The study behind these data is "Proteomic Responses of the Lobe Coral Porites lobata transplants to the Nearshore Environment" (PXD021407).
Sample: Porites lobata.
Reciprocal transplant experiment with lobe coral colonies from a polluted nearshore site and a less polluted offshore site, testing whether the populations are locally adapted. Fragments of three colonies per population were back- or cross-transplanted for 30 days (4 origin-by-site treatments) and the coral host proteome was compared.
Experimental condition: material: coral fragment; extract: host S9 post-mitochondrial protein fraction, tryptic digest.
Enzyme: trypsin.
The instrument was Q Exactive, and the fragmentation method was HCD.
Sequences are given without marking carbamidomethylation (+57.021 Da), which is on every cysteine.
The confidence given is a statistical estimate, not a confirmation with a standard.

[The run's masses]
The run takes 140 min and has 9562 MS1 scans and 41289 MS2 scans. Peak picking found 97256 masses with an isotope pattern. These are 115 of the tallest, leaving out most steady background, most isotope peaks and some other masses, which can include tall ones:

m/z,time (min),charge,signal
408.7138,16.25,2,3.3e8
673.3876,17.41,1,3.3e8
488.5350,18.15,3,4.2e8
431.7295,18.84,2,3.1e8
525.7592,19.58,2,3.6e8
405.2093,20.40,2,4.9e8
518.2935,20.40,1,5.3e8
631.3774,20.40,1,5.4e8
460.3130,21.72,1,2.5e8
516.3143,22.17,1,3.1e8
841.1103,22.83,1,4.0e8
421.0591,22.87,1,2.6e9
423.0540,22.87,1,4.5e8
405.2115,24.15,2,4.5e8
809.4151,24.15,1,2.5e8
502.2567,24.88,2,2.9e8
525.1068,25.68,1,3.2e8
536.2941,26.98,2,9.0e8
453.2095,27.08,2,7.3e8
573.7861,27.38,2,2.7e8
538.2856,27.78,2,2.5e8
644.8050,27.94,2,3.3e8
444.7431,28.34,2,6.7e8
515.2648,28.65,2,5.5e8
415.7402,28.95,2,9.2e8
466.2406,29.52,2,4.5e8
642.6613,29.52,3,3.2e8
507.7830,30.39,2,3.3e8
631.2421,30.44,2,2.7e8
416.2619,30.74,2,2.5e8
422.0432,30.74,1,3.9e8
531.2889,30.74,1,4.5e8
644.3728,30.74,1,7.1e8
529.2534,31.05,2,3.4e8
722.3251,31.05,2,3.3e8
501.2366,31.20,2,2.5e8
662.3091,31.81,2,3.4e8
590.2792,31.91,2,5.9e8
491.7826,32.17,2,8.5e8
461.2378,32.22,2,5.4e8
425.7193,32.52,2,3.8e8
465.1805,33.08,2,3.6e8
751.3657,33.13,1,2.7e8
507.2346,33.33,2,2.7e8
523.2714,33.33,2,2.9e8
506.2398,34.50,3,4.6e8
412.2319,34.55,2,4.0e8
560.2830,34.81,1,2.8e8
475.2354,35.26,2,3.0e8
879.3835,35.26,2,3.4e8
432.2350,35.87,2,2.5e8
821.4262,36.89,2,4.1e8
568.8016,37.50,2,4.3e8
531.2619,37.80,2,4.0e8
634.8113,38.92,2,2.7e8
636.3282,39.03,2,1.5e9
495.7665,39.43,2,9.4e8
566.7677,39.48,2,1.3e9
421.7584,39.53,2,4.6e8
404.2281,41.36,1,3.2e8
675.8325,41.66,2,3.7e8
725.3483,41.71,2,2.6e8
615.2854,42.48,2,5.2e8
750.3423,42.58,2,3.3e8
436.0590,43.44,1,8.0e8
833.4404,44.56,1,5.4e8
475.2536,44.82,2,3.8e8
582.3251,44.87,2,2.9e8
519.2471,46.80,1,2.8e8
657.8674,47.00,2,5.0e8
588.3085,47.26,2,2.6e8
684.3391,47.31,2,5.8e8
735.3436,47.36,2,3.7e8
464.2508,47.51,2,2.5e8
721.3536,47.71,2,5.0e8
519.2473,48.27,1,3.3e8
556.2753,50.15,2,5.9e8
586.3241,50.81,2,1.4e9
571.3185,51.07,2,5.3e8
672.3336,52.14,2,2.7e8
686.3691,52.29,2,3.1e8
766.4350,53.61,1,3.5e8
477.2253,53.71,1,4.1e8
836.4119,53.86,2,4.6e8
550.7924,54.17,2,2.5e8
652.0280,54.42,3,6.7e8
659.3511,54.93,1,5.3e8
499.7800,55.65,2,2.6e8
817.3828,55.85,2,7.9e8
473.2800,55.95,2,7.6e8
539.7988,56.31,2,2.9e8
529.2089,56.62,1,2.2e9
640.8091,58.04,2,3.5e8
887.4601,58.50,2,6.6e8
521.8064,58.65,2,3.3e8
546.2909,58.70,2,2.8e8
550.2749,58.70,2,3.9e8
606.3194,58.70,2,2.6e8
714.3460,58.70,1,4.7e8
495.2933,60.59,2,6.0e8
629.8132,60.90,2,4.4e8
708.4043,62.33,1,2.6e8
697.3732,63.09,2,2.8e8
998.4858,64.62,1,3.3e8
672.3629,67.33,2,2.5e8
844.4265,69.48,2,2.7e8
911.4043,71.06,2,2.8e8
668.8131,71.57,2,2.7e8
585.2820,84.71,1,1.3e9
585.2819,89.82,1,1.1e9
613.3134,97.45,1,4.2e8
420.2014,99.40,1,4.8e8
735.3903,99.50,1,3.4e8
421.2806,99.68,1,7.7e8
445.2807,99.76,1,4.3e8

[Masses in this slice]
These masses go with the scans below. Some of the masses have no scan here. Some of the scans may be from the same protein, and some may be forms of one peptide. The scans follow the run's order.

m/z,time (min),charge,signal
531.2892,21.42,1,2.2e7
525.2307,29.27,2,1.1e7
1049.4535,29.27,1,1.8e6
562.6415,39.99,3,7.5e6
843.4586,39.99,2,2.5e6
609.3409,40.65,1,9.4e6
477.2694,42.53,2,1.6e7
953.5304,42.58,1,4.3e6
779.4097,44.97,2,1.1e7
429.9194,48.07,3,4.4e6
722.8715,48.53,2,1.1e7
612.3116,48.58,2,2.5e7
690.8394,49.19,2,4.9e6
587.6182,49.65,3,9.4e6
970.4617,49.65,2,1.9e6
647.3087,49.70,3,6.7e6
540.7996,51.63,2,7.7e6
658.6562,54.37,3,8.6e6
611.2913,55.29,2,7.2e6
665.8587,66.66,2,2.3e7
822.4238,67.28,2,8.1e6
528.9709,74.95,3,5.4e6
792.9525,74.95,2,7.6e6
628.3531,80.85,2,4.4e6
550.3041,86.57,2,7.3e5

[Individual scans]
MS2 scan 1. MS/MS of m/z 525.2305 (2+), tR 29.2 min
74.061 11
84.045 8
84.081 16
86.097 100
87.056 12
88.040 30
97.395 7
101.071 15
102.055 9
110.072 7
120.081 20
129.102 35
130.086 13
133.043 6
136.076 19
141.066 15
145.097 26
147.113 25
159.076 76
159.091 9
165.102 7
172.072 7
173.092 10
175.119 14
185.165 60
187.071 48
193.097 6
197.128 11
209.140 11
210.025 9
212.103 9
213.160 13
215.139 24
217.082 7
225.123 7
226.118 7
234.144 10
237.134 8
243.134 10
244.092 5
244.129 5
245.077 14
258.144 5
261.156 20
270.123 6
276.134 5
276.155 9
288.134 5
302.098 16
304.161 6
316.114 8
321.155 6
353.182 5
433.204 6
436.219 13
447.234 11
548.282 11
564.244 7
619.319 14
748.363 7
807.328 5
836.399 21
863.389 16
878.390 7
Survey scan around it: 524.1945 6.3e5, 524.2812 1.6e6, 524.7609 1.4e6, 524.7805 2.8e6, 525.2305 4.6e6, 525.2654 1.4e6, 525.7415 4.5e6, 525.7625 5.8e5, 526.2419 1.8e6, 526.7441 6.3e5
Ions assigned: {"immonium T": 74.06, "immonium E-18": 84.05, "immonium K-17": 84.08, "immonium N": 87.06, "a1": 88.04, "immonium E": 102.06, "y1-18": 129.10, "y1-17": 130.09, "y1": 147.11, "a2": 159.08, "immonium W": 159.09, "b2": 187.07, "y2-17": 244.13, "y2": 261.16, "b3": 302.10, "internal ADE": 316.11, "y3": 447.23, "y4": 548.28, "y5": 619.32, "y6": 748.36, "y7": 863.39}
Assignment: DADEATWNK
Est. probability: 0.99
Source protein: Aminopeptidase (PLOB_00050145, A0ABN8Q1J9)

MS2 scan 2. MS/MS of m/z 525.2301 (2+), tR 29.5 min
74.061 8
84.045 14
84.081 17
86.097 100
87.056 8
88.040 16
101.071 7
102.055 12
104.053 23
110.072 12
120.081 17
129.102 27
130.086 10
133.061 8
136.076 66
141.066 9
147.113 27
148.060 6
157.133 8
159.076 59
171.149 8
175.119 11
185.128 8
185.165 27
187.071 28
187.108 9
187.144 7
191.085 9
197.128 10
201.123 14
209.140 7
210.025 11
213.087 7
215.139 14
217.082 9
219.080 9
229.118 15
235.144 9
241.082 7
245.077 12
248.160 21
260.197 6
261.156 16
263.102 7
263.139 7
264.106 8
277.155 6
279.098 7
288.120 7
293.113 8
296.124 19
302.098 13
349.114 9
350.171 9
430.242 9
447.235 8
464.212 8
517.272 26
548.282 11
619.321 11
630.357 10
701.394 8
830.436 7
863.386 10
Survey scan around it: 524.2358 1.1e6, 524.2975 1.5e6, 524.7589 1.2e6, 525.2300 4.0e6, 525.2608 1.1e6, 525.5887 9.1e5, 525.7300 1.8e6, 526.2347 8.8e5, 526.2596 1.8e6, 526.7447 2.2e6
The same precursor as scan 1 and at about the same time. Recurring here: scan 1's b2, b3, y1, y2, y3, y4, y5 and y7.
Ions assigned: {"immonium T": 74.06, "immonium E-18": 84.05, "immonium K-17": 84.08, "immonium N": 87.06, "a1": 88.04, "immonium E": 102.06, "y1-18": 129.10, "y1-17": 130.09, "y1": 147.11, "a2": 159.08, "b2": 187.07, "y2": 261.16, "b3": 302.10, "y3": 447.24, "y4": 548.28, "y5": 619.32, "y7": 863.39}
Assignment: DADEATWNK
Est. probability: 0.99
Source protein: Aminopeptidase (PLOB_00050145, A0ABN8Q1J9)

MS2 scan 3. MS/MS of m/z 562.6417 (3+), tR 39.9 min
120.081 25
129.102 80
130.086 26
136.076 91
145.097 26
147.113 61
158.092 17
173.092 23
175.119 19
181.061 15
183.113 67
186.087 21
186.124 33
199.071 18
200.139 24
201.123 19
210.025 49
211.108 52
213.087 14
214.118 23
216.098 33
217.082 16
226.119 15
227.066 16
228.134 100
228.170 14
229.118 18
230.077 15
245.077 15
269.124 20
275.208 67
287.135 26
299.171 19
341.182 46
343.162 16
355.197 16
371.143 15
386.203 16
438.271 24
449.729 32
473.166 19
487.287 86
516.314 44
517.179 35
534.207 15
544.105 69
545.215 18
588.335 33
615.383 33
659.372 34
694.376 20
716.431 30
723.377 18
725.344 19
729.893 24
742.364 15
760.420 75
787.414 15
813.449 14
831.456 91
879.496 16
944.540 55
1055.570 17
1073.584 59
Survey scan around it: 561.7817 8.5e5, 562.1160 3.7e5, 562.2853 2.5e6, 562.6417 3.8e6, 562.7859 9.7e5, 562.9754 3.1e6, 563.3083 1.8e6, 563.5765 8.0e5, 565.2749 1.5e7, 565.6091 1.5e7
Ions assigned: {"y1-18": 129.10, "y1-17": 130.09, "internal AT-28": 145.10, "y1": 147.11, "internal NA-28": 158.09, "internal AT": 173.09, "internal NA": 186.09, "internal NV-28": 186.12, "a2": 200.14, "internal VE-28": 201.12, "b2-17": 211.11, "internal PD": 213.09, "internal NV": 214.12, "internal TN": 216.10, "b2": 228.13, "internal VE": 229.12, "internal NAT-18": 269.12, "y2": 275.21, "internal NAT": 287.14, "b3": 299.17, "internal PDK": 341.18, "internal NVE": 343.16, "internal ATNV": 386.20, "y4": 487.29, "y5": 588.34, "y6": 659.37, "y13^2": 694.38, "b7-17": 725.34, "y14^2": 729.89, "y7": 760.42, "y8-18": 813.45, "y8": 831.46, "y9": 944.54, "y10-18": 1055.57, "y10": 1073.58}
Assignment: LNATNVELATATPDKK
Est. probability: 0.99
Source protein: Proteasome subunit alpha type (PLOB_00040201, A0ABN8PDK6)

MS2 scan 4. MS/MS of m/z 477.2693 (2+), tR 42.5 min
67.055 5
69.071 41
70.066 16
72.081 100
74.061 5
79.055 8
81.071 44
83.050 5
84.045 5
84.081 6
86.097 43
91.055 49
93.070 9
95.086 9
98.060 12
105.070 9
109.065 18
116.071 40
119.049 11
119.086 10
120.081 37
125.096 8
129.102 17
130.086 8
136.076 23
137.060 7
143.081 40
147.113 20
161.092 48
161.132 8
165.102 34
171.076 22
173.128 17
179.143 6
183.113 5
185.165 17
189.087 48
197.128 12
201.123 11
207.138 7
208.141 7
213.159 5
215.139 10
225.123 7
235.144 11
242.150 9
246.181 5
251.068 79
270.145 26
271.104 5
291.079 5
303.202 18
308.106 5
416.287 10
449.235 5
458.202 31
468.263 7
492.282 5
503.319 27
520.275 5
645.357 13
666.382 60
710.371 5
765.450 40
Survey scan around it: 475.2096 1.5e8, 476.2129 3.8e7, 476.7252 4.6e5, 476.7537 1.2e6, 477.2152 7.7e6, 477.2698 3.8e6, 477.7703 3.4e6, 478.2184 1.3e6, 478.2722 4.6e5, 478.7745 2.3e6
Ions assigned: {"immonium V": 72.08, "immonium T": 74.06, "immonium K-17": 84.08, "immonium L/I": 86.10, "y1-18": 129.10, "y1-17": 130.09, "immonium Y": 136.08, "y1": 147.11, "a2": 161.09, "b2-18": 171.08, "internal TV-28": 173.13, "internal TV-18": 183.11, "b2": 189.09, "internal TV": 201.12, "y2": 246.18, "b3-18": 270.15, "y3": 303.20, "y4": 416.29, "p-18^2": 468.26, "y5": 503.32, "y6": 666.38, "y7": 765.45}
Assignment: STVYSLGVK
Est. probability: 0.99
Source protein: Aminopeptidase (PLOB_00050145, A0ABN8Q1J9)

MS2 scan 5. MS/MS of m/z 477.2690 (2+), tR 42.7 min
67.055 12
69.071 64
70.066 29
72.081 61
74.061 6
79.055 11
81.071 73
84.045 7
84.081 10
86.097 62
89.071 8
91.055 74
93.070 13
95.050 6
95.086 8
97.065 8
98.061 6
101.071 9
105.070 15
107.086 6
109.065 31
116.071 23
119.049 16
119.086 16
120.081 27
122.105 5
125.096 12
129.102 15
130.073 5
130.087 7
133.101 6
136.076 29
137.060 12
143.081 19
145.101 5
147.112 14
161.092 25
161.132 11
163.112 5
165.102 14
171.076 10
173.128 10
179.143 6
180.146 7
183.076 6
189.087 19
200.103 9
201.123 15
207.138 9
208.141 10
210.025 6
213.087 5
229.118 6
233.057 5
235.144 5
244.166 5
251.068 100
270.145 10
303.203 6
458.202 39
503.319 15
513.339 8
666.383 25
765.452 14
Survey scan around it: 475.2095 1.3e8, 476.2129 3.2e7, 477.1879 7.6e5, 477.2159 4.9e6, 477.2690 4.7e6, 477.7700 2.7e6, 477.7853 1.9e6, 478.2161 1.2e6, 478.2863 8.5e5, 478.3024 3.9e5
The same precursor as scan 4 and at about the same time. Shared peaks include that scan's b2, y1, y3, y5, y6 and y7.
Ions assigned: {"immonium V": 72.08, "immonium T": 74.06, "immonium K-17": 84.08, "immonium L/I": 86.10, "y1-18": 129.10, "y1-17": 130.09, "immonium Y": 136.08, "y1": 147.11, "a2": 161.09, "b2-18": 171.08, "b2": 189.09, "b3-18": 270.15, "y3": 303.20, "y5": 503.32, "y6": 666.38, "y7": 765.45}
Assignment: STVYSLGVK
Est. probability: 0.99
Source protein: Aminopeptidase (PLOB_00050145, A0ABN8Q1J9)

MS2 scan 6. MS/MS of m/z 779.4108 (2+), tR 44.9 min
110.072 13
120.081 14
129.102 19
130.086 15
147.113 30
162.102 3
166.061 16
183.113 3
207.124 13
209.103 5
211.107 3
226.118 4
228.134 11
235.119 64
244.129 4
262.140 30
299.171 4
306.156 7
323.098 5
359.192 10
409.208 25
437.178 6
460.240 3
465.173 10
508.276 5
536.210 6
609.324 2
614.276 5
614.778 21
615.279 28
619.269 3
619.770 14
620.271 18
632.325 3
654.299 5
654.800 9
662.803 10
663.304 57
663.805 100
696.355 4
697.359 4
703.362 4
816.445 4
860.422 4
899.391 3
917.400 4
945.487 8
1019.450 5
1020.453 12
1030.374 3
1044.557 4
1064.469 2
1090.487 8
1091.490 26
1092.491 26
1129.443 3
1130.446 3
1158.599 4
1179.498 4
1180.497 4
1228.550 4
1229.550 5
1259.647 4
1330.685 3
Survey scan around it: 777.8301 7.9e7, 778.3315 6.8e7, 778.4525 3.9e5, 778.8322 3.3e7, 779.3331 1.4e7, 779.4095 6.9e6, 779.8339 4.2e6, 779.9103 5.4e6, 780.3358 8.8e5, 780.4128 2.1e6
Compared with scan 3, this peptide measures about 128.10 Da lighter. Shared peaks include scan 3's b2, b3 and y1. Shifted by that mass: scan 3's y4 to 359.19 (y3 here), y5 to 460.24 (y4 here), y7 to 632.33 (y6 here), y8 to 703.36 (y7 here), y9 to 816.45 (y8 here).
Ions assigned: {"y1-18": 129.10, "y1-17": 130.09, "y1": 147.11, "b2-17": 211.11, "b2": 228.13, "y2-18": 244.13, "y2": 262.14, "b3": 299.17, "y3": 359.19, "y4": 460.24, "y6": 632.33, "y7": 703.36, "y8": 816.45, "y9": 945.49, "y10": 1044.56, "y11": 1158.60, "y12": 1259.65, "y13": 1330.69}
Assignment: LNATNVELATATPDK
Est. probability: 0.99
Source protein: Proteasome subunit alpha type (PLOB_00040201, A0ABN8PDK6)
Likely co-fragmented peptide: DDPHACYSTVFDK [z=2] - y3 409.21, b4 465.17, y4 508.28, b5 536.21, y5 609.32, y6 696.36, y8 1019.45, y9 1090.49

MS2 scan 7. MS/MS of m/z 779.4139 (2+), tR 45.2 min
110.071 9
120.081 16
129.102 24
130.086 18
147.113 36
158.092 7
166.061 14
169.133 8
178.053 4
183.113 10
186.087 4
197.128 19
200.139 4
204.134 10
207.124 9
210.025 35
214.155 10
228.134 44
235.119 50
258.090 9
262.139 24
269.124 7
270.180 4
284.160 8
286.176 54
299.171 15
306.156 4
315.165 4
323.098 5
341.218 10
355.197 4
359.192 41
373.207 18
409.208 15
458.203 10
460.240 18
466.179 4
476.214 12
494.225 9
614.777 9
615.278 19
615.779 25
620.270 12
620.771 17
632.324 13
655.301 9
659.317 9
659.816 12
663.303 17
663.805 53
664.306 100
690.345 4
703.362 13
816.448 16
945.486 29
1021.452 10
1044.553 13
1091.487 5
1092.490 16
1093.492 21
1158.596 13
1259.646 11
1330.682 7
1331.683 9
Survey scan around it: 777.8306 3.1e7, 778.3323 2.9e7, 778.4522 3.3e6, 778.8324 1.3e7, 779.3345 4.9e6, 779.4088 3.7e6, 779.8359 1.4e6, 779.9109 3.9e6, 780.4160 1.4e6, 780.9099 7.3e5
Same precursor as scan 6 and at about the same time. Shared peaks include scan 6's y6, y7, y8, y9, y10, y11, y12 and y13.
Ions assigned: {"y1-18": 129.10, "y1-17": 130.09, "y1": 147.11, "a2": 200.14, "b2": 228.13, "y2": 262.14, "internal LAT": 286.18, "b3": 299.17, "internal TNV": 315.17, "y3": 359.19, "y4": 460.24, "y6": 632.32, "y7": 703.36, "y8": 816.45, "y9": 945.49, "y10": 1044.55, "y11": 1158.60, "y12": 1259.65, "y13": 1330.68, "y13 M+1": 1331.68}
Assignment: LNATNVELATATPDK
Est. probability: 0.99
Source protein: Proteasome subunit alpha type (PLOB_00040201, A0ABN8PDK6)

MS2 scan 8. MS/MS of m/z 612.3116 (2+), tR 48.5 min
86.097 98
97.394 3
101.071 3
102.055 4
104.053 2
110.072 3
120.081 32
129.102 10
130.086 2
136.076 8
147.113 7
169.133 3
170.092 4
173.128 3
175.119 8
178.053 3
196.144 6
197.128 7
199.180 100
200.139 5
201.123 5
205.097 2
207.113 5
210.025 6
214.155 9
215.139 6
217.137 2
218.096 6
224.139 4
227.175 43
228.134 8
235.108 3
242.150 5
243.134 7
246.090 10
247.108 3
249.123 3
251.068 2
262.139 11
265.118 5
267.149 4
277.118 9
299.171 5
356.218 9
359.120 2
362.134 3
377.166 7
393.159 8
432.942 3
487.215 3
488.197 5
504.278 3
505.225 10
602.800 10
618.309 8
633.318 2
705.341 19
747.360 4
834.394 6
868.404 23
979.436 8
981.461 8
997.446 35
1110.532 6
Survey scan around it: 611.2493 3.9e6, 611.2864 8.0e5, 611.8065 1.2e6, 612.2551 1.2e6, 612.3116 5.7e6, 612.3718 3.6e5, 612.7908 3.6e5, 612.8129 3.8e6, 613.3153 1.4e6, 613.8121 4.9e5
Ions assigned: {"immonium L/I": 86.10, "immonium Q": 101.07, "immonium E": 102.06, "y1-18": 129.10, "y1-17": 130.09, "immonium Y": 136.08, "y1": 147.11, "internal SL-28": 173.13, "a2": 199.18, "internal SL": 201.12, "internal LQ-28": 214.16, "internal LE-28": 215.14, "b2": 227.18, "internal LQ": 242.15, "internal LE": 243.13, "y2": 262.14, "b3": 356.22, "internal QDD": 359.12, "y3": 377.17, "y4-18": 487.22, "y4-17": 488.20, "y4": 505.23, "y5": 618.31, "y6": 705.34, "y7": 868.40, "y8-18": 979.44, "y8": 997.45, "y9": 1110.53}
Assignment: LLEYSLQDDK
Est. probability: 0.99
Source protein: Aminopeptidase (PLOB_00050145, A0ABN8Q1J9)

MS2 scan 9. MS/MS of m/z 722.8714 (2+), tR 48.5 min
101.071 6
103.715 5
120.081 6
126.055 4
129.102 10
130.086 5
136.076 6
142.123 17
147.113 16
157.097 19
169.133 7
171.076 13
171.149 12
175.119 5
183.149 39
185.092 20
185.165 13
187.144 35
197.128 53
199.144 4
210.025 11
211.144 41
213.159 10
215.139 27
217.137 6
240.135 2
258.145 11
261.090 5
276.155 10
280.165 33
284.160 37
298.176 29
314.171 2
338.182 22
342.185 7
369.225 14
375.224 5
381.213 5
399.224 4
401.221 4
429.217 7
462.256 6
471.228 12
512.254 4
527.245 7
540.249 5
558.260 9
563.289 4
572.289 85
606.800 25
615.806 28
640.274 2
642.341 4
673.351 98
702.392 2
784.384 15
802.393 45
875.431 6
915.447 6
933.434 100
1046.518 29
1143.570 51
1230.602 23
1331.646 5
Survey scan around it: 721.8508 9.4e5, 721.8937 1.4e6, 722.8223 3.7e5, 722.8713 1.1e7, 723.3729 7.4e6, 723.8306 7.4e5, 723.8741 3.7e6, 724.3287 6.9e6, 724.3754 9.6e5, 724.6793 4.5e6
Ions assigned: {"y1-18": 129.10, "y1-17": 130.09, "y1": 147.11, "internal SP-28": 157.10, "internal PL-28": 183.15, "internal SP": 185.09, "a2": 187.14, "b2-18": 197.13, "internal PL": 211.14, "b2": 215.14, "y2-18": 258.15, "internal ME": 261.09, "y2": 276.16, "internal SPL-18": 280.17, "b3-18": 284.16, "internal SPL": 298.18, "internal PLM": 342.19, "y3": 375.22, "b4-18": 381.21, "b4": 399.22, "internal SPLM": 429.22, "y4": 462.26, "internal PLME": 471.23, "internal PNSVE": 527.25, "y10-18^2": 563.29, "y10^2": 572.29, "y11-18^2": 606.80, "y11^2": 615.81, "y6": 673.35, "y7-18": 784.38, "y7": 802.39, "y8": 933.43, "y9": 1046.52, "y10": 1143.57, "y11": 1230.60, "y12": 1331.65}
Assignment: ITSPLMEPNSVEK
Est. probability: 0.99
Source protein: Proteasome subunit alpha type (PLOB_00040201, A0ABN8PDK6)

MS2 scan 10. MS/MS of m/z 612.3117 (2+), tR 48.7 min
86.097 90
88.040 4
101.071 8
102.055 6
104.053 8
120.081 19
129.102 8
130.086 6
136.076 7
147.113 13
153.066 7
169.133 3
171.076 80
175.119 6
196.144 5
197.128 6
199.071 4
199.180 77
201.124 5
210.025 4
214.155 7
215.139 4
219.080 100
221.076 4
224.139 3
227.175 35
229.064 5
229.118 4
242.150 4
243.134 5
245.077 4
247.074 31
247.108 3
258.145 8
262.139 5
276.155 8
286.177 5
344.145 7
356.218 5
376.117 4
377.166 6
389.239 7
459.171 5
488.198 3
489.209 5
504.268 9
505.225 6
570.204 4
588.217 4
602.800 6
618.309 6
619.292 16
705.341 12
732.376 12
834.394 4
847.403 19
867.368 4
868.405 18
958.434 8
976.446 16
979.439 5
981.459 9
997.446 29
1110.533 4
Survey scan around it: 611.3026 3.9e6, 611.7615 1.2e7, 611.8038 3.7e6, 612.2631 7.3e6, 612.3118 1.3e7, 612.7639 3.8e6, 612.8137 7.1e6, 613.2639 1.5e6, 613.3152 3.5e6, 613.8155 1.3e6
Same precursor as scan 8 and at about the same time. Recurring here: that scan's y2, y3, y4, y5, y6, y7, y8 and y9.
Ions assigned: {"immonium L/I": 86.10, "immonium D": 88.04, "immonium Q": 101.07, "immonium E": 102.06, "y1-18": 129.10, "y1-17": 130.09, "immonium Y": 136.08, "y1": 147.11, "a2": 199.18, "b2": 227.18, "y2": 262.14, "b3": 356.22, "y3": 377.17, "y4-17": 488.20, "y4": 505.23, "y5": 618.31, "y6": 705.34, "y7": 868.41, "y8-18": 979.44, "y8": 997.45, "y9": 1110.53}
Assignment: LLEYSLQDDK
Est. probability: 0.99
Source protein: Aminopeptidase (PLOB_00050145, A0ABN8Q1J9)
Likely co-fragmented peptide: DMEDIDDIEK [z=2] - b2 247.07, y2 276.16, b3 376.12, y3 389.24, y4 504.27, y5 619.29, y6 732.38, y7 847.40, y8 976.45

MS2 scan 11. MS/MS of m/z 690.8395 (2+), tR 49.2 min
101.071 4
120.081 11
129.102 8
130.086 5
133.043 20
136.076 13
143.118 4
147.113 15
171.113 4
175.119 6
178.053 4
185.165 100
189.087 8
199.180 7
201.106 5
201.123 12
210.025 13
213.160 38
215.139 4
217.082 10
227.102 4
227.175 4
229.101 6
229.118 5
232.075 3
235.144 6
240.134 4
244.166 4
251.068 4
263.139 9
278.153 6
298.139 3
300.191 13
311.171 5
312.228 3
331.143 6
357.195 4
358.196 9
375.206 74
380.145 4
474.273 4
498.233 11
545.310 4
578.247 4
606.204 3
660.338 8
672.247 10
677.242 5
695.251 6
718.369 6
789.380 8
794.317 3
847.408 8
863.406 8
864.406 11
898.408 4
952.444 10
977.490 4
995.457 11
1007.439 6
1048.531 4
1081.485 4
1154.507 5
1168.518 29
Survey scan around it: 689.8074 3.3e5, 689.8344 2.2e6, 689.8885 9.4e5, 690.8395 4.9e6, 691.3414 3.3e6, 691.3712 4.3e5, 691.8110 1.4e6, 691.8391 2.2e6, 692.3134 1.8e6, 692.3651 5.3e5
Ions assigned: {"y1-18": 129.10, "y1-17": 130.09, "immonium Y": 136.08, "internal AV-28": 143.12, "y1": 147.11, "internal AV": 171.11, "a2": 185.17, "internal SE-28": 189.09, "internal PM-28": 201.11, "b2": 213.16, "internal SE": 217.08, "internal PM": 229.10, "y2": 278.15, "b3": 300.19, "y3-18": 357.20, "y3": 375.21, "internal SEY": 380.15, "y4": 474.27, "y5": 545.31, "y6": 660.34, "y7": 789.38, "y8": 952.44, "y9": 1081.49, "y10": 1168.52}
Assignment: LVSEYEDAVPMK
Est. probability: 0.99
Source protein: Aminopeptidase (PLOB_00050145, A0ABN8Q1J9)

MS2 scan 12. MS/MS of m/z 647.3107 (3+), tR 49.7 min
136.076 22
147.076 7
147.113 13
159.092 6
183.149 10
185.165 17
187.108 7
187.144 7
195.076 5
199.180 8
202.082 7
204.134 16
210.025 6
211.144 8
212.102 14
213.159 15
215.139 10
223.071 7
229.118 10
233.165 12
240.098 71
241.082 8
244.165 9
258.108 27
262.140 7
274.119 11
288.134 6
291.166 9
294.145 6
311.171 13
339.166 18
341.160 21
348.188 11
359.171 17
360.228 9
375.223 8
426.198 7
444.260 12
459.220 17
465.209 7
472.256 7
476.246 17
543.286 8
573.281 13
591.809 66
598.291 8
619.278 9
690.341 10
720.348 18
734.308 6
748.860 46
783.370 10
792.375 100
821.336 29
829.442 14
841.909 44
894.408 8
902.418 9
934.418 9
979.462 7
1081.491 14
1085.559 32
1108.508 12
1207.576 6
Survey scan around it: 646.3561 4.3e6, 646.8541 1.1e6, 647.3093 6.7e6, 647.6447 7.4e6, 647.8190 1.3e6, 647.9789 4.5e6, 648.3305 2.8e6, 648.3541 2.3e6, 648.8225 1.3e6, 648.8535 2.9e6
Ions assigned: {"y1": 147.11, "y2-17": 187.11, "internal GSG": 202.08, "y2": 204.13, "b2-18": 240.10, "b2-17": 241.08, "b2": 258.11, "y3": 291.17, "b3-18": 339.17, "y4": 348.19, "b4-18": 426.20, "y5-17": 459.22, "y5": 476.25, "y11^2": 573.28, "y7": 690.34, "y13^2": 720.35, "y14^2": 748.86, "y15-18^2": 783.37, "y15^2": 792.38, "y16^2": 841.91, "y9": 902.42}
Assignment: EQVSGFFSRPDVDQGSGK
Est. probability: 0.99
Source protein: Aminopeptidase (PLOB_00050145, A0ABN8Q1J9)

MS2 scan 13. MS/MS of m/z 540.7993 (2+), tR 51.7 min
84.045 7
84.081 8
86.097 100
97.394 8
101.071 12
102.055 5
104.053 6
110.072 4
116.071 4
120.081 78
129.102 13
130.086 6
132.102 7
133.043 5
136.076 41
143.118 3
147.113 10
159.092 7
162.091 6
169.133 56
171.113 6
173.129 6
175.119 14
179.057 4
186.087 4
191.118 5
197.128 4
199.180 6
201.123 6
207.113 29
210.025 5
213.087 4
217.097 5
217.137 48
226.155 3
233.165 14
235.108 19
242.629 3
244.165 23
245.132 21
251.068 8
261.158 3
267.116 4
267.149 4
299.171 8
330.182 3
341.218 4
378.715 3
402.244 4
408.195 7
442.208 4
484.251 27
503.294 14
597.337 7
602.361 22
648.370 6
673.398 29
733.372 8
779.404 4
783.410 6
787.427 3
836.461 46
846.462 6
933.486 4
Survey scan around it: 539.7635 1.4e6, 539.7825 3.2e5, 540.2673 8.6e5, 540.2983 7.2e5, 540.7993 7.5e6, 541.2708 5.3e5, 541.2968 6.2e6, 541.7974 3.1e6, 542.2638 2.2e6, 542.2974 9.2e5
Ions assigned: {"immonium L/I": 86.10, "immonium M": 104.05, "immonium Y": 136.08, "internal AV-28": 143.12, "internal AV": 171.11, "internal VT-28": 173.13, "y1": 175.12, "internal VT": 201.12, "internal YA-28": 207.11, "a2": 217.14, "internal YA": 235.11, "b2": 245.13, "y3": 402.24, "b3": 408.20, "y8^2": 484.25, "y4": 503.29, "y5": 602.36, "y6": 673.40, "y7": 836.46}
Assignment: LMYAVTNIR
Est. probability: 0.99
Source protein: Aminopeptidase (PLOB_00050145, A0ABN8Q1J9)

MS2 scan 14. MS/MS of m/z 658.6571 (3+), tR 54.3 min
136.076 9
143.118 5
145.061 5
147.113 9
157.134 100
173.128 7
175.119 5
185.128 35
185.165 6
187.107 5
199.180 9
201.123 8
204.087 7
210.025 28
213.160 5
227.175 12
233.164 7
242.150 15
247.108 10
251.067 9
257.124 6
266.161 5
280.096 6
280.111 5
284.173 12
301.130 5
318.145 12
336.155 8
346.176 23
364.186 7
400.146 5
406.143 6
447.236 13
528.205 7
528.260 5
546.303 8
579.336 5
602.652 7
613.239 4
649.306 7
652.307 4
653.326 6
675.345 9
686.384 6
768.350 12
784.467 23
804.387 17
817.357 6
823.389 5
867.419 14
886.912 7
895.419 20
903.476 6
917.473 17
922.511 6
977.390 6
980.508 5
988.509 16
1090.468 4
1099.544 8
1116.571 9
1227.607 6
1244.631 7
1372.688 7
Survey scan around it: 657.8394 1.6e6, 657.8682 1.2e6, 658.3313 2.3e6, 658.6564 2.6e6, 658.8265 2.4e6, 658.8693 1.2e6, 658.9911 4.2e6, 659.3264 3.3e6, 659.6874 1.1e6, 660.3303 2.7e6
Ions assigned: {"immonium Y": 136.08, "internal GS": 145.06, "y1": 147.11, "a2": 157.13, "b2": 185.13, "b3": 242.15, "internal QQ": 257.12, "y2-18": 266.16, "y2": 284.17, "internal YH": 301.13, "y3": 447.24, "y4": 546.30, "y5": 675.35, "y6": 804.39, "y15^2": 823.39, "y17-17^2": 886.91, "y17^2": 895.42, "y7": 917.47, "y8": 988.51, "y9-17": 1099.54, "y9": 1116.57, "y10-17": 1227.61, "y10": 1244.63, "y12": 1372.69}
Assignment: AIGSGSEGAQQALEEVYHK
Est. probability: 0.99
Source protein: Proteasome subunit alpha type (PLOB_00040201, A0ABN8PDK6)
Likely co-fragmented peptide: STFLVDSGSQFK [z=2] - b3 336.16, y6 653.33, y7 768.35, y8 867.42, y9 980.51

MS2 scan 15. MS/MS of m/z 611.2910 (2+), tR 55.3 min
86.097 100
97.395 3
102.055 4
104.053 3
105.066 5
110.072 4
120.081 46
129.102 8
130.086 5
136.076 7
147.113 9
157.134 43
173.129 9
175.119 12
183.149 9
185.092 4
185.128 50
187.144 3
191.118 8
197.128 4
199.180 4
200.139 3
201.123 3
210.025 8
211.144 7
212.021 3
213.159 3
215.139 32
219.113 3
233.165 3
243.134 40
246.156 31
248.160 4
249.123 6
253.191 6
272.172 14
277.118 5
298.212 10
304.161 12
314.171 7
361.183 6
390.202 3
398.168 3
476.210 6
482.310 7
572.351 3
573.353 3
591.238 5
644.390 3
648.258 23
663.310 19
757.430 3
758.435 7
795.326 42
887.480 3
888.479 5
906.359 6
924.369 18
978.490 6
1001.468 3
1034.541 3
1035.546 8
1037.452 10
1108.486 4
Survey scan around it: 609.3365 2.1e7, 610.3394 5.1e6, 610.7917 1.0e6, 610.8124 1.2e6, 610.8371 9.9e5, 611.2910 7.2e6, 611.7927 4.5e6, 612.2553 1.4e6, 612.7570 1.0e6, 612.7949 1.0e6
Ions assigned: {"immonium L/I": 86.10, "immonium E": 102.06, "immonium F": 120.08, "a2": 157.13, "y1": 175.12, "b2": 185.13, "internal LE-28": 215.14, "internal LE": 243.13, "y2": 246.16, "internal EF-28": 249.12, "internal EF": 277.12, "b3": 298.21, "internal ALE": 314.17, "y3": 361.18, "internal LEF": 390.20, "y7^2": 398.17, "y4": 476.21, "y5": 591.24, "y6": 648.26, "y7": 795.33, "y8-18": 906.36, "y8": 924.37, "y9": 1037.45, "y10": 1108.49}
Assignment: LALEFGDDDAR
Est. probability: 0.99
Source protein: Proteasome subunit alpha type (PLOB_00040201, A0ABN8PDK6)

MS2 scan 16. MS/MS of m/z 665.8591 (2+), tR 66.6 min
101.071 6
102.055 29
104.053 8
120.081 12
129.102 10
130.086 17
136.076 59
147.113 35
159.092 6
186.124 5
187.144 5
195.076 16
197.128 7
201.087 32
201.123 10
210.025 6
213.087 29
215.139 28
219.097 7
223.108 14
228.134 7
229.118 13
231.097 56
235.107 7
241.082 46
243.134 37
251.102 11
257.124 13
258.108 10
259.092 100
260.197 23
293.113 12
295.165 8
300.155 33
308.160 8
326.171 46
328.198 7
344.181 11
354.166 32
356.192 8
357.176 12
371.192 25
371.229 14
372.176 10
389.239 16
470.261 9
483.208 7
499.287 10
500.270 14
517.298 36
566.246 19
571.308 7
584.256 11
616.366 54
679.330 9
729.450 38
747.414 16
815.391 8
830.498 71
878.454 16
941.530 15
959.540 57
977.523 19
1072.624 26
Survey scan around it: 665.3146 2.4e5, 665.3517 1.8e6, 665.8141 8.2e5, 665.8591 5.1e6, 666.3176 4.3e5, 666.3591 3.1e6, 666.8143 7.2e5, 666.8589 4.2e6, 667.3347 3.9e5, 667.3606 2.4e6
Ions assigned: {"immonium Q": 101.07, "a1": 102.06, "y1-18": 129.10, "y1-17": 130.09, "y1": 147.11, "internal TL-28": 187.14, "internal TL-18": 197.13, "internal TL": 215.14, "internal VQ": 228.13, "a2": 231.10, "b2-18": 241.08, "internal EI": 243.13, "internal QE": 258.11, "b2": 259.09, "y2": 260.20, "a3": 344.18, "b3-18": 354.17, "internal VQE": 357.18, "internal QEI": 371.19, "y3-18": 371.23, "b3": 372.18, "y3": 389.24, "internal LVQE": 470.26, "b4-18": 483.21, "y4-18": 499.29, "y4-17": 500.27, "y4": 517.30, "b5-18": 584.26, "y5": 616.37, "y6": 729.45, "y7": 830.50, "y8-18": 941.53, "y8": 959.54, "y9": 1072.62}
Assignment: EEIETLVQEIK
Est. probability: 0.99
Source protein: Proteasome subunit alpha type (PLOB_00040201, A0ABN8PDK6)

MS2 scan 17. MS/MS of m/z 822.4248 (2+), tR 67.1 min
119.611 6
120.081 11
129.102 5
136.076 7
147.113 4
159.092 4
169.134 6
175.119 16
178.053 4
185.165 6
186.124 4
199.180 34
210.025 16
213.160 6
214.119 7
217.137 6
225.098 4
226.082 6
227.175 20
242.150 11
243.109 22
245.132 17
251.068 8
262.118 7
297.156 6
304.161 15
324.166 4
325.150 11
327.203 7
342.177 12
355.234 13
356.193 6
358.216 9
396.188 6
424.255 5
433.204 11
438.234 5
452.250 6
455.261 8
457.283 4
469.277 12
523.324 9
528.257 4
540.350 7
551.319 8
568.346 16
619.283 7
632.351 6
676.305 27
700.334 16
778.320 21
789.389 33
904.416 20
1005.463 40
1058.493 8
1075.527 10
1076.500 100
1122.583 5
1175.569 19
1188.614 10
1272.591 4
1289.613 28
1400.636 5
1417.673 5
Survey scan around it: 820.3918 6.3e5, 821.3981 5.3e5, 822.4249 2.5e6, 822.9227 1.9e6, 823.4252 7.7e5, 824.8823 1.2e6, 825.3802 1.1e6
Ions assigned: {"immonium W": 159.09, "y1": 175.12, "internal NV-28": 186.12, "a2": 199.18, "internal NV": 214.12, "b2": 227.18, "internal LQ": 242.15, "internal QN": 243.11, "y2": 304.16, "internal QNV": 342.18, "b3": 355.23, "internal LQN": 356.19, "y3": 433.20, "b4-17": 452.25, "internal LQNV": 455.26, "b4": 469.28, "a5": 540.35, "b5-17": 551.32, "b5": 568.35, "y4": 619.28, "y5": 676.31, "y12-18^2": 700.33, "y6": 789.39, "y7": 904.42, "y8": 1005.46, "y9-18": 1058.49, "y9": 1076.50, "y10": 1175.57, "y11-17": 1272.59, "y11": 1289.61, "y12-17": 1400.64, "y12": 1417.67}
Assignment: LLQNVATDLGWEER
Est. probability: 0.99
Source protein: Aminopeptidase (PLOB_00050145, A0ABN8Q1J9)

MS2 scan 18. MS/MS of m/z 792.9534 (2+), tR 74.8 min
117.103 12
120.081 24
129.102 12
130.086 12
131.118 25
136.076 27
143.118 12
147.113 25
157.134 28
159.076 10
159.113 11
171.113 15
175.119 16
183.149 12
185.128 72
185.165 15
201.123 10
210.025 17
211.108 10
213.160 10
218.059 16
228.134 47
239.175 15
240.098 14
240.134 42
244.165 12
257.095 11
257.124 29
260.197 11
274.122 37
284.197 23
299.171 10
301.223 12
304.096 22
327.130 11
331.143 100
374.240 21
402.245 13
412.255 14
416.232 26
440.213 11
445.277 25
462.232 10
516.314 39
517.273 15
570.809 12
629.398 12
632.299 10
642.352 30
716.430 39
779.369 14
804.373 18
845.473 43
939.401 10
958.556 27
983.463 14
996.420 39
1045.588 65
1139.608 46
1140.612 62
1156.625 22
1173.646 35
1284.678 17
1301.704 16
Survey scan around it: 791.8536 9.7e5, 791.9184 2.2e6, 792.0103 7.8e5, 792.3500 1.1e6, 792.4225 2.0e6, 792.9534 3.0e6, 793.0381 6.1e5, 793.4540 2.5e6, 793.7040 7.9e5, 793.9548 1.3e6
Ions assigned: {"y1-18": 129.10, "y1-17": 130.09, "internal AV-28": 143.12, "y1": 147.11, "a2": 157.13, "internal AV": 171.11, "b2": 185.13, "internal SL": 201.12, "internal VQ": 228.13, "internal QQ": 257.12, "y2": 260.20, "b3": 284.20, "internal AVQ": 299.17, "y3": 374.24, "b4": 412.26, "y4": 445.28, "y5": 516.31, "y6": 629.40, "y12-18^2": 642.35, "y7": 716.43, "y8": 845.47, "y9": 958.56, "y10": 1045.59, "y11-17": 1156.63, "y11": 1173.65, "y12-17": 1284.68, "y12": 1301.70}
Assignment: LAVQQSLESIAANIK
Est. probability: 0.99
Source protein: Aminopeptidase (PLOB_00050145, A0ABN8Q1J9)

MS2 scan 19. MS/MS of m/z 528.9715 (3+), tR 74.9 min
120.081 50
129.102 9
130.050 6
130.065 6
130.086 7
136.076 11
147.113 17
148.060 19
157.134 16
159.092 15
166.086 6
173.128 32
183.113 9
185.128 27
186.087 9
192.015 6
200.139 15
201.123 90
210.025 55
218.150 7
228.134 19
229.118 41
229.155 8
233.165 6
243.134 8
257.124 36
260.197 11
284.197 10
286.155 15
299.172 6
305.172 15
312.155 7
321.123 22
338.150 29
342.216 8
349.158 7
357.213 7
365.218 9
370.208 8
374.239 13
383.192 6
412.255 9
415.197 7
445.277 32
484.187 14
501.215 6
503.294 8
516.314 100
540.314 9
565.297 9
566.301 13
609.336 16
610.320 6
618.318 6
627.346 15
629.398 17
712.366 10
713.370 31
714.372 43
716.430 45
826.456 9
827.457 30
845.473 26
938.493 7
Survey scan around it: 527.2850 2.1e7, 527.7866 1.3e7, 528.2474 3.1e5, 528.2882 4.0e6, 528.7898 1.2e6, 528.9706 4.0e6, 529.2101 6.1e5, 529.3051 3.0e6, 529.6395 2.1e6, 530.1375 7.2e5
Same neutral mass as scan 18, in a different charge state and at about the same time. Shared peaks include that scan's y1, y2, y3, y4, y5, y6, y7 and y8.
Ions assigned: {"y1-18": 129.10, "y1-17": 130.09, "y1": 147.11, "a2": 157.13, "b2": 185.13, "internal AAN": 257.12, "y2": 260.20, "b3": 284.20, "internal AVQ": 299.17, "y3-17": 357.21, "internal IAAN": 370.21, "y3": 374.24, "b4": 412.26, "y4": 445.28, "y5": 516.31, "b5": 540.31, "b6-18": 609.34, "b6-17": 610.32, "b6": 627.35, "y6": 629.40, "y7": 716.43, "y8-18": 827.46, "y8": 845.47, "b9-18": 938.49}
Assignment: LAVQQSLESIAANIK
Est. probability: 0.99
Source protein: Aminopeptidase (PLOB_00050145, A0ABN8Q1J9)

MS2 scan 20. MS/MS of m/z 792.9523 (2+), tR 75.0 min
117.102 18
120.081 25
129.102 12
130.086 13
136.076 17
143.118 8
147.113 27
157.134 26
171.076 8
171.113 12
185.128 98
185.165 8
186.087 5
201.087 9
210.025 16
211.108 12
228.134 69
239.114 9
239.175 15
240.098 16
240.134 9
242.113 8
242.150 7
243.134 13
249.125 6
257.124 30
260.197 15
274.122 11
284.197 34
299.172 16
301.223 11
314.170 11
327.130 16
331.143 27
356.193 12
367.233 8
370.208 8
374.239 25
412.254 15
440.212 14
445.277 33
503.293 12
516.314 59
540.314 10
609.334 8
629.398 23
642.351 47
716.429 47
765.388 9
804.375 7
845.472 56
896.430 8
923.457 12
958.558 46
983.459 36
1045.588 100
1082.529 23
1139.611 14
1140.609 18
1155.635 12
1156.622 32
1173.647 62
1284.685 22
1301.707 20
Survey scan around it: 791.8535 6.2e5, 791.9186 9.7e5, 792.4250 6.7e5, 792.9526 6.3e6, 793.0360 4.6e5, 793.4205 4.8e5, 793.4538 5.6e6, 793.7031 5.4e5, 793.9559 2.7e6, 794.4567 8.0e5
Same precursor as scan 18 and at about the same time. Shared peaks include that scan's y5, y6, y7, y8, y9, y10, y11 and y12.
Ions assigned: {"y1-18": 129.10, "y1-17": 130.09, "internal AV-28": 143.12, "y1": 147.11, "a2": 157.13, "internal AV": 171.11, "b2": 185.13, "internal AN": 186.09, "internal VQ": 228.13, "internal LE": 243.13, "internal QQ": 257.12, "y2": 260.20, "b3": 284.20, "internal AVQ": 299.17, "internal VQQ": 356.19, "internal IAAN": 370.21, "y3": 374.24, "b4": 412.25, "y4": 445.28, "y5": 516.31, "b5": 540.31, "b6-18": 609.33, "y6": 629.40, "y12-18^2": 642.35, "y7": 716.43, "y8": 845.47, "y9": 958.56, "y10": 1045.59, "y11-18": 1155.64, "y11-17": 1156.62, "y11": 1173.65, "y12-17": 1284.69, "y12": 1301.71}
Assignment: LAVQQSLESIAANIK
Est. probability: 0.99
Source protein: Aminopeptidase (PLOB_00050145, A0ABN8Q1J9)

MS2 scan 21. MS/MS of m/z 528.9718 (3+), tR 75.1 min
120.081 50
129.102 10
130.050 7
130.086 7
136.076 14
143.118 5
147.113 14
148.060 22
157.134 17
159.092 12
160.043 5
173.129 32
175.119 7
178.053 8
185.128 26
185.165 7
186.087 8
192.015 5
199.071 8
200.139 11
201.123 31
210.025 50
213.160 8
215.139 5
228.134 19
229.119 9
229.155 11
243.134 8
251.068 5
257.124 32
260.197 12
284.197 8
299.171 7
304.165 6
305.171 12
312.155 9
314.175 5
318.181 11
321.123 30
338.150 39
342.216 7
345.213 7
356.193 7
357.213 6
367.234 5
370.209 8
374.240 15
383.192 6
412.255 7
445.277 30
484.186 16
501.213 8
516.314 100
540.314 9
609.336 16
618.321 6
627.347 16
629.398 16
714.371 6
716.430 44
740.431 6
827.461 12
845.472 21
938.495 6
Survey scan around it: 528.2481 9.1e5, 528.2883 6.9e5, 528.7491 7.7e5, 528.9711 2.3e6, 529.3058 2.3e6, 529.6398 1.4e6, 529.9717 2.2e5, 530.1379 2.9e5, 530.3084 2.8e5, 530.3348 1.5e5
The same precursor as scan 19 and at about the same time. Shared peaks include scan 19's y1, y2, y3, y4, y5, y6, y7 and y8.
Ions assigned: {"y1-18": 129.10, "y1-17": 130.09, "y1": 147.11, "a2": 157.13, "b2": 185.13, "internal AAN": 257.12, "y2": 260.20, "b3": 284.20, "internal AVQ": 299.17, "internal VQQ": 356.19, "y3-17": 357.21, "internal IAAN": 370.21, "y3": 374.24, "b4": 412.26, "y4": 445.28, "y5": 516.31, "b5": 540.31, "b6-18": 609.34, "b6": 627.35, "y6": 629.40, "y7": 716.43, "b7": 740.43, "y8-18": 827.46, "y8": 845.47, "b9-18": 938.50}
Assignment: LAVQQSLESIAANIK
Est. probability: 0.99
Source protein: Aminopeptidase (PLOB_00050145, A0ABN8Q1J9)

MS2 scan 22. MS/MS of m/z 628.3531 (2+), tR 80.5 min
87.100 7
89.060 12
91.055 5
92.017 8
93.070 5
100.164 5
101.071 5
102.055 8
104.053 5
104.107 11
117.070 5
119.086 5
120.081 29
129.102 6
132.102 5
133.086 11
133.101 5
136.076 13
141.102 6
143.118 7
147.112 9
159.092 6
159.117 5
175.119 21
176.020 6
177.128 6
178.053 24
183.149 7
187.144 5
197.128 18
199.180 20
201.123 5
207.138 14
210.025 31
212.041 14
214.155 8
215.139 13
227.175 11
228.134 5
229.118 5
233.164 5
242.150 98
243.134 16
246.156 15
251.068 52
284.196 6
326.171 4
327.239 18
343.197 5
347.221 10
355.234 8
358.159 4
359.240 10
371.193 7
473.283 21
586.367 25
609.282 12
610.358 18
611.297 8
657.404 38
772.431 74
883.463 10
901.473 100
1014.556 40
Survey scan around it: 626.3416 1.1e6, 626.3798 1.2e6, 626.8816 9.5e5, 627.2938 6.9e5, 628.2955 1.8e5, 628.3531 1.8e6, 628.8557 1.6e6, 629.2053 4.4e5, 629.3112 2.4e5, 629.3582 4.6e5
Ions assigned: {"a2": 101.07, "immonium E": 102.06, "y1": 175.12, "internal LL-28": 199.18, "a3": 214.16, "internal LE-28": 215.14, "internal LL": 227.18, "internal LN": 228.13, "b3": 242.15, "internal LE": 243.13, "y2": 246.16, "internal GLL": 284.20, "a4": 327.24, "b4": 355.23, "internal LED": 358.16, "y3": 359.24, "y4": 473.28, "y5": 586.37, "y6": 657.40, "y7": 772.43, "y8-18": 883.46, "y8": 901.47, "y9": 1014.56}
Assignment: AGLLEDALNLAR
Est. probability: 0.99
Source protein: Aminopeptidase (PLOB_00050145, A0ABN8Q1J9)

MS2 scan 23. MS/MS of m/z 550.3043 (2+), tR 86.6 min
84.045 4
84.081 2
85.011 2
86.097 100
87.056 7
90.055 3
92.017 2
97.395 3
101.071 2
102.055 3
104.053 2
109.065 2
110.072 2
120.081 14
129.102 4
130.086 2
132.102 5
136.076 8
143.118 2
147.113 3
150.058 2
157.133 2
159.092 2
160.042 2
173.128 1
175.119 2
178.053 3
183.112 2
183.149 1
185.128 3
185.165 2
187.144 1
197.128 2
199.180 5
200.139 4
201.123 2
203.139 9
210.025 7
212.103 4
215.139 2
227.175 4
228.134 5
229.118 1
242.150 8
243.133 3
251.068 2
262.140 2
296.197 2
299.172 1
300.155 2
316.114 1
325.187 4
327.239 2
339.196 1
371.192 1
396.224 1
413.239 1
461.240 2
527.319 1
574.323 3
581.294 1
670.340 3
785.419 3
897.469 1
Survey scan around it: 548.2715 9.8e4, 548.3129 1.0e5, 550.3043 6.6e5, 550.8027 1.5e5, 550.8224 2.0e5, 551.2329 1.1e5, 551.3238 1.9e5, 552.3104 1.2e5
Compared with scan 22, this peptide measures about 156.10 Da lighter. Shared peaks include that scan's b3. Moved by the same mass: scan 22's y2 to 90.06 (y1 here), y3 to 203.14 (y2 here).
Ions assigned: {"immonium E-18": 84.05, "immonium L/I": 86.10, "immonium N": 87.06, "y1": 90.06, "a2": 101.07, "immonium E": 102.06, "y2-18": 185.13, "internal LL-28": 199.18, "internal LN-28": 200.14, "y2": 203.14, "internal LE-28": 215.14, "internal LL": 227.18, "internal LN": 228.13, "b3": 242.15, "internal LE": 243.13, "y3-18": 299.17, "y3-17": 300.16, "internal EDA": 316.11, "y4-17": 413.24, "b6-18": 581.29, "b7": 670.34, "b9": 897.47}
Assignment: AGLLEDALNLA
Est. probability: 0.50
Source protein: Aminopeptidase (PLOB_00050145, A0ABN8Q1J9), if the peptide is right

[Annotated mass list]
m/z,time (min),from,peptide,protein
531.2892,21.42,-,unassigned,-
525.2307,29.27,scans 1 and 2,DADEATWNK,Aminopeptidase (A0ABN8Q1J9)
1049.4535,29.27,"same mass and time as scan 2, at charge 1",DADEATWNK,Aminopeptidase (A0ABN8Q1J9)
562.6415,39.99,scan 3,LNATNVELATATPDKK,Proteasome subunit alpha type (A0ABN8PDK6)
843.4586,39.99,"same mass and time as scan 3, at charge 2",LNATNVELATATPDKK,Proteasome subunit alpha type (A0ABN8PDK6)
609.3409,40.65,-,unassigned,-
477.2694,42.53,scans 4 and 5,STVYSLGVK,Aminopeptidase (A0ABN8Q1J9)
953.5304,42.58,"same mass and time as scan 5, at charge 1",STVYSLGVK,Aminopeptidase (A0ABN8Q1J9)
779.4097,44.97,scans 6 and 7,LNATNVELATATPDK,Proteasome subunit alpha type (A0ABN8PDK6)
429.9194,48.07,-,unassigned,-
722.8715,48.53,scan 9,ITSPLMEPNSVEK,Proteasome subunit alpha type (A0ABN8PDK6)
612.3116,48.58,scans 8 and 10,LLEYSLQDDK,Aminopeptidase (A0ABN8Q1J9)
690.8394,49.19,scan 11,LVSEYEDAVPMK,Aminopeptidase (A0ABN8Q1J9)
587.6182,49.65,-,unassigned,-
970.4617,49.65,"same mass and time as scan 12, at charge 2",EQVSGFFSRPDVDQGSGK,Aminopeptidase (A0ABN8Q1J9)
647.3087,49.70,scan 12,EQVSGFFSRPDVDQGSGK,Aminopeptidase (A0ABN8Q1J9)
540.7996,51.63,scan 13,LMYAVTNIR,Aminopeptidase (A0ABN8Q1J9)
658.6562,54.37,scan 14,AIGSGSEGAQQALEEVYHK,Proteasome subunit alpha type (A0ABN8PDK6)
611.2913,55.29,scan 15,LALEFGDDDAR,Proteasome subunit alpha type (A0ABN8PDK6)
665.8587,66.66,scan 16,EEIETLVQEIK,Proteasome subunit alpha type (A0ABN8PDK6)
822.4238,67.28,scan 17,LLQNVATDLGWEER,Aminopeptidase (A0ABN8Q1J9)
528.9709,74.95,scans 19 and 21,LAVQQSLESIAANIK,Aminopeptidase (A0ABN8Q1J9)
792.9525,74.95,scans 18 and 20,LAVQQSLESIAANIK,Aminopeptidase (A0ABN8Q1J9)
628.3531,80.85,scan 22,AGLLEDALNLAR,Aminopeptidase (A0ABN8Q1J9)
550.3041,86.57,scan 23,AGLLEDALNLA (uncertain),"Aminopeptidase (A0ABN8Q1J9), if the peptide is right"

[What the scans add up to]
- Scans 1, 2, 4, 5, 8, 10, 11, 12, 13, 17, 18, 19, 20, 21 and 22: 9 peptides of Aminopeptidase (PLOB_00050145, A0ABN8Q1J9). These scans cover residues 696-707, 770-783, 800-811, 840-857, 874-882, 890-899 and 962-994 of its 1043 residues. Scan 23 may belong here too.
- Scans 3, 6, 7, 9, 14, 15 and 16: 6 peptides of Proteasome subunit alpha type (PLOB_00040201, A0ABN8PDK6). These scans cover residues 54-66, 119-129, 169-187, 210-225 and 232-242 of its 242 residues.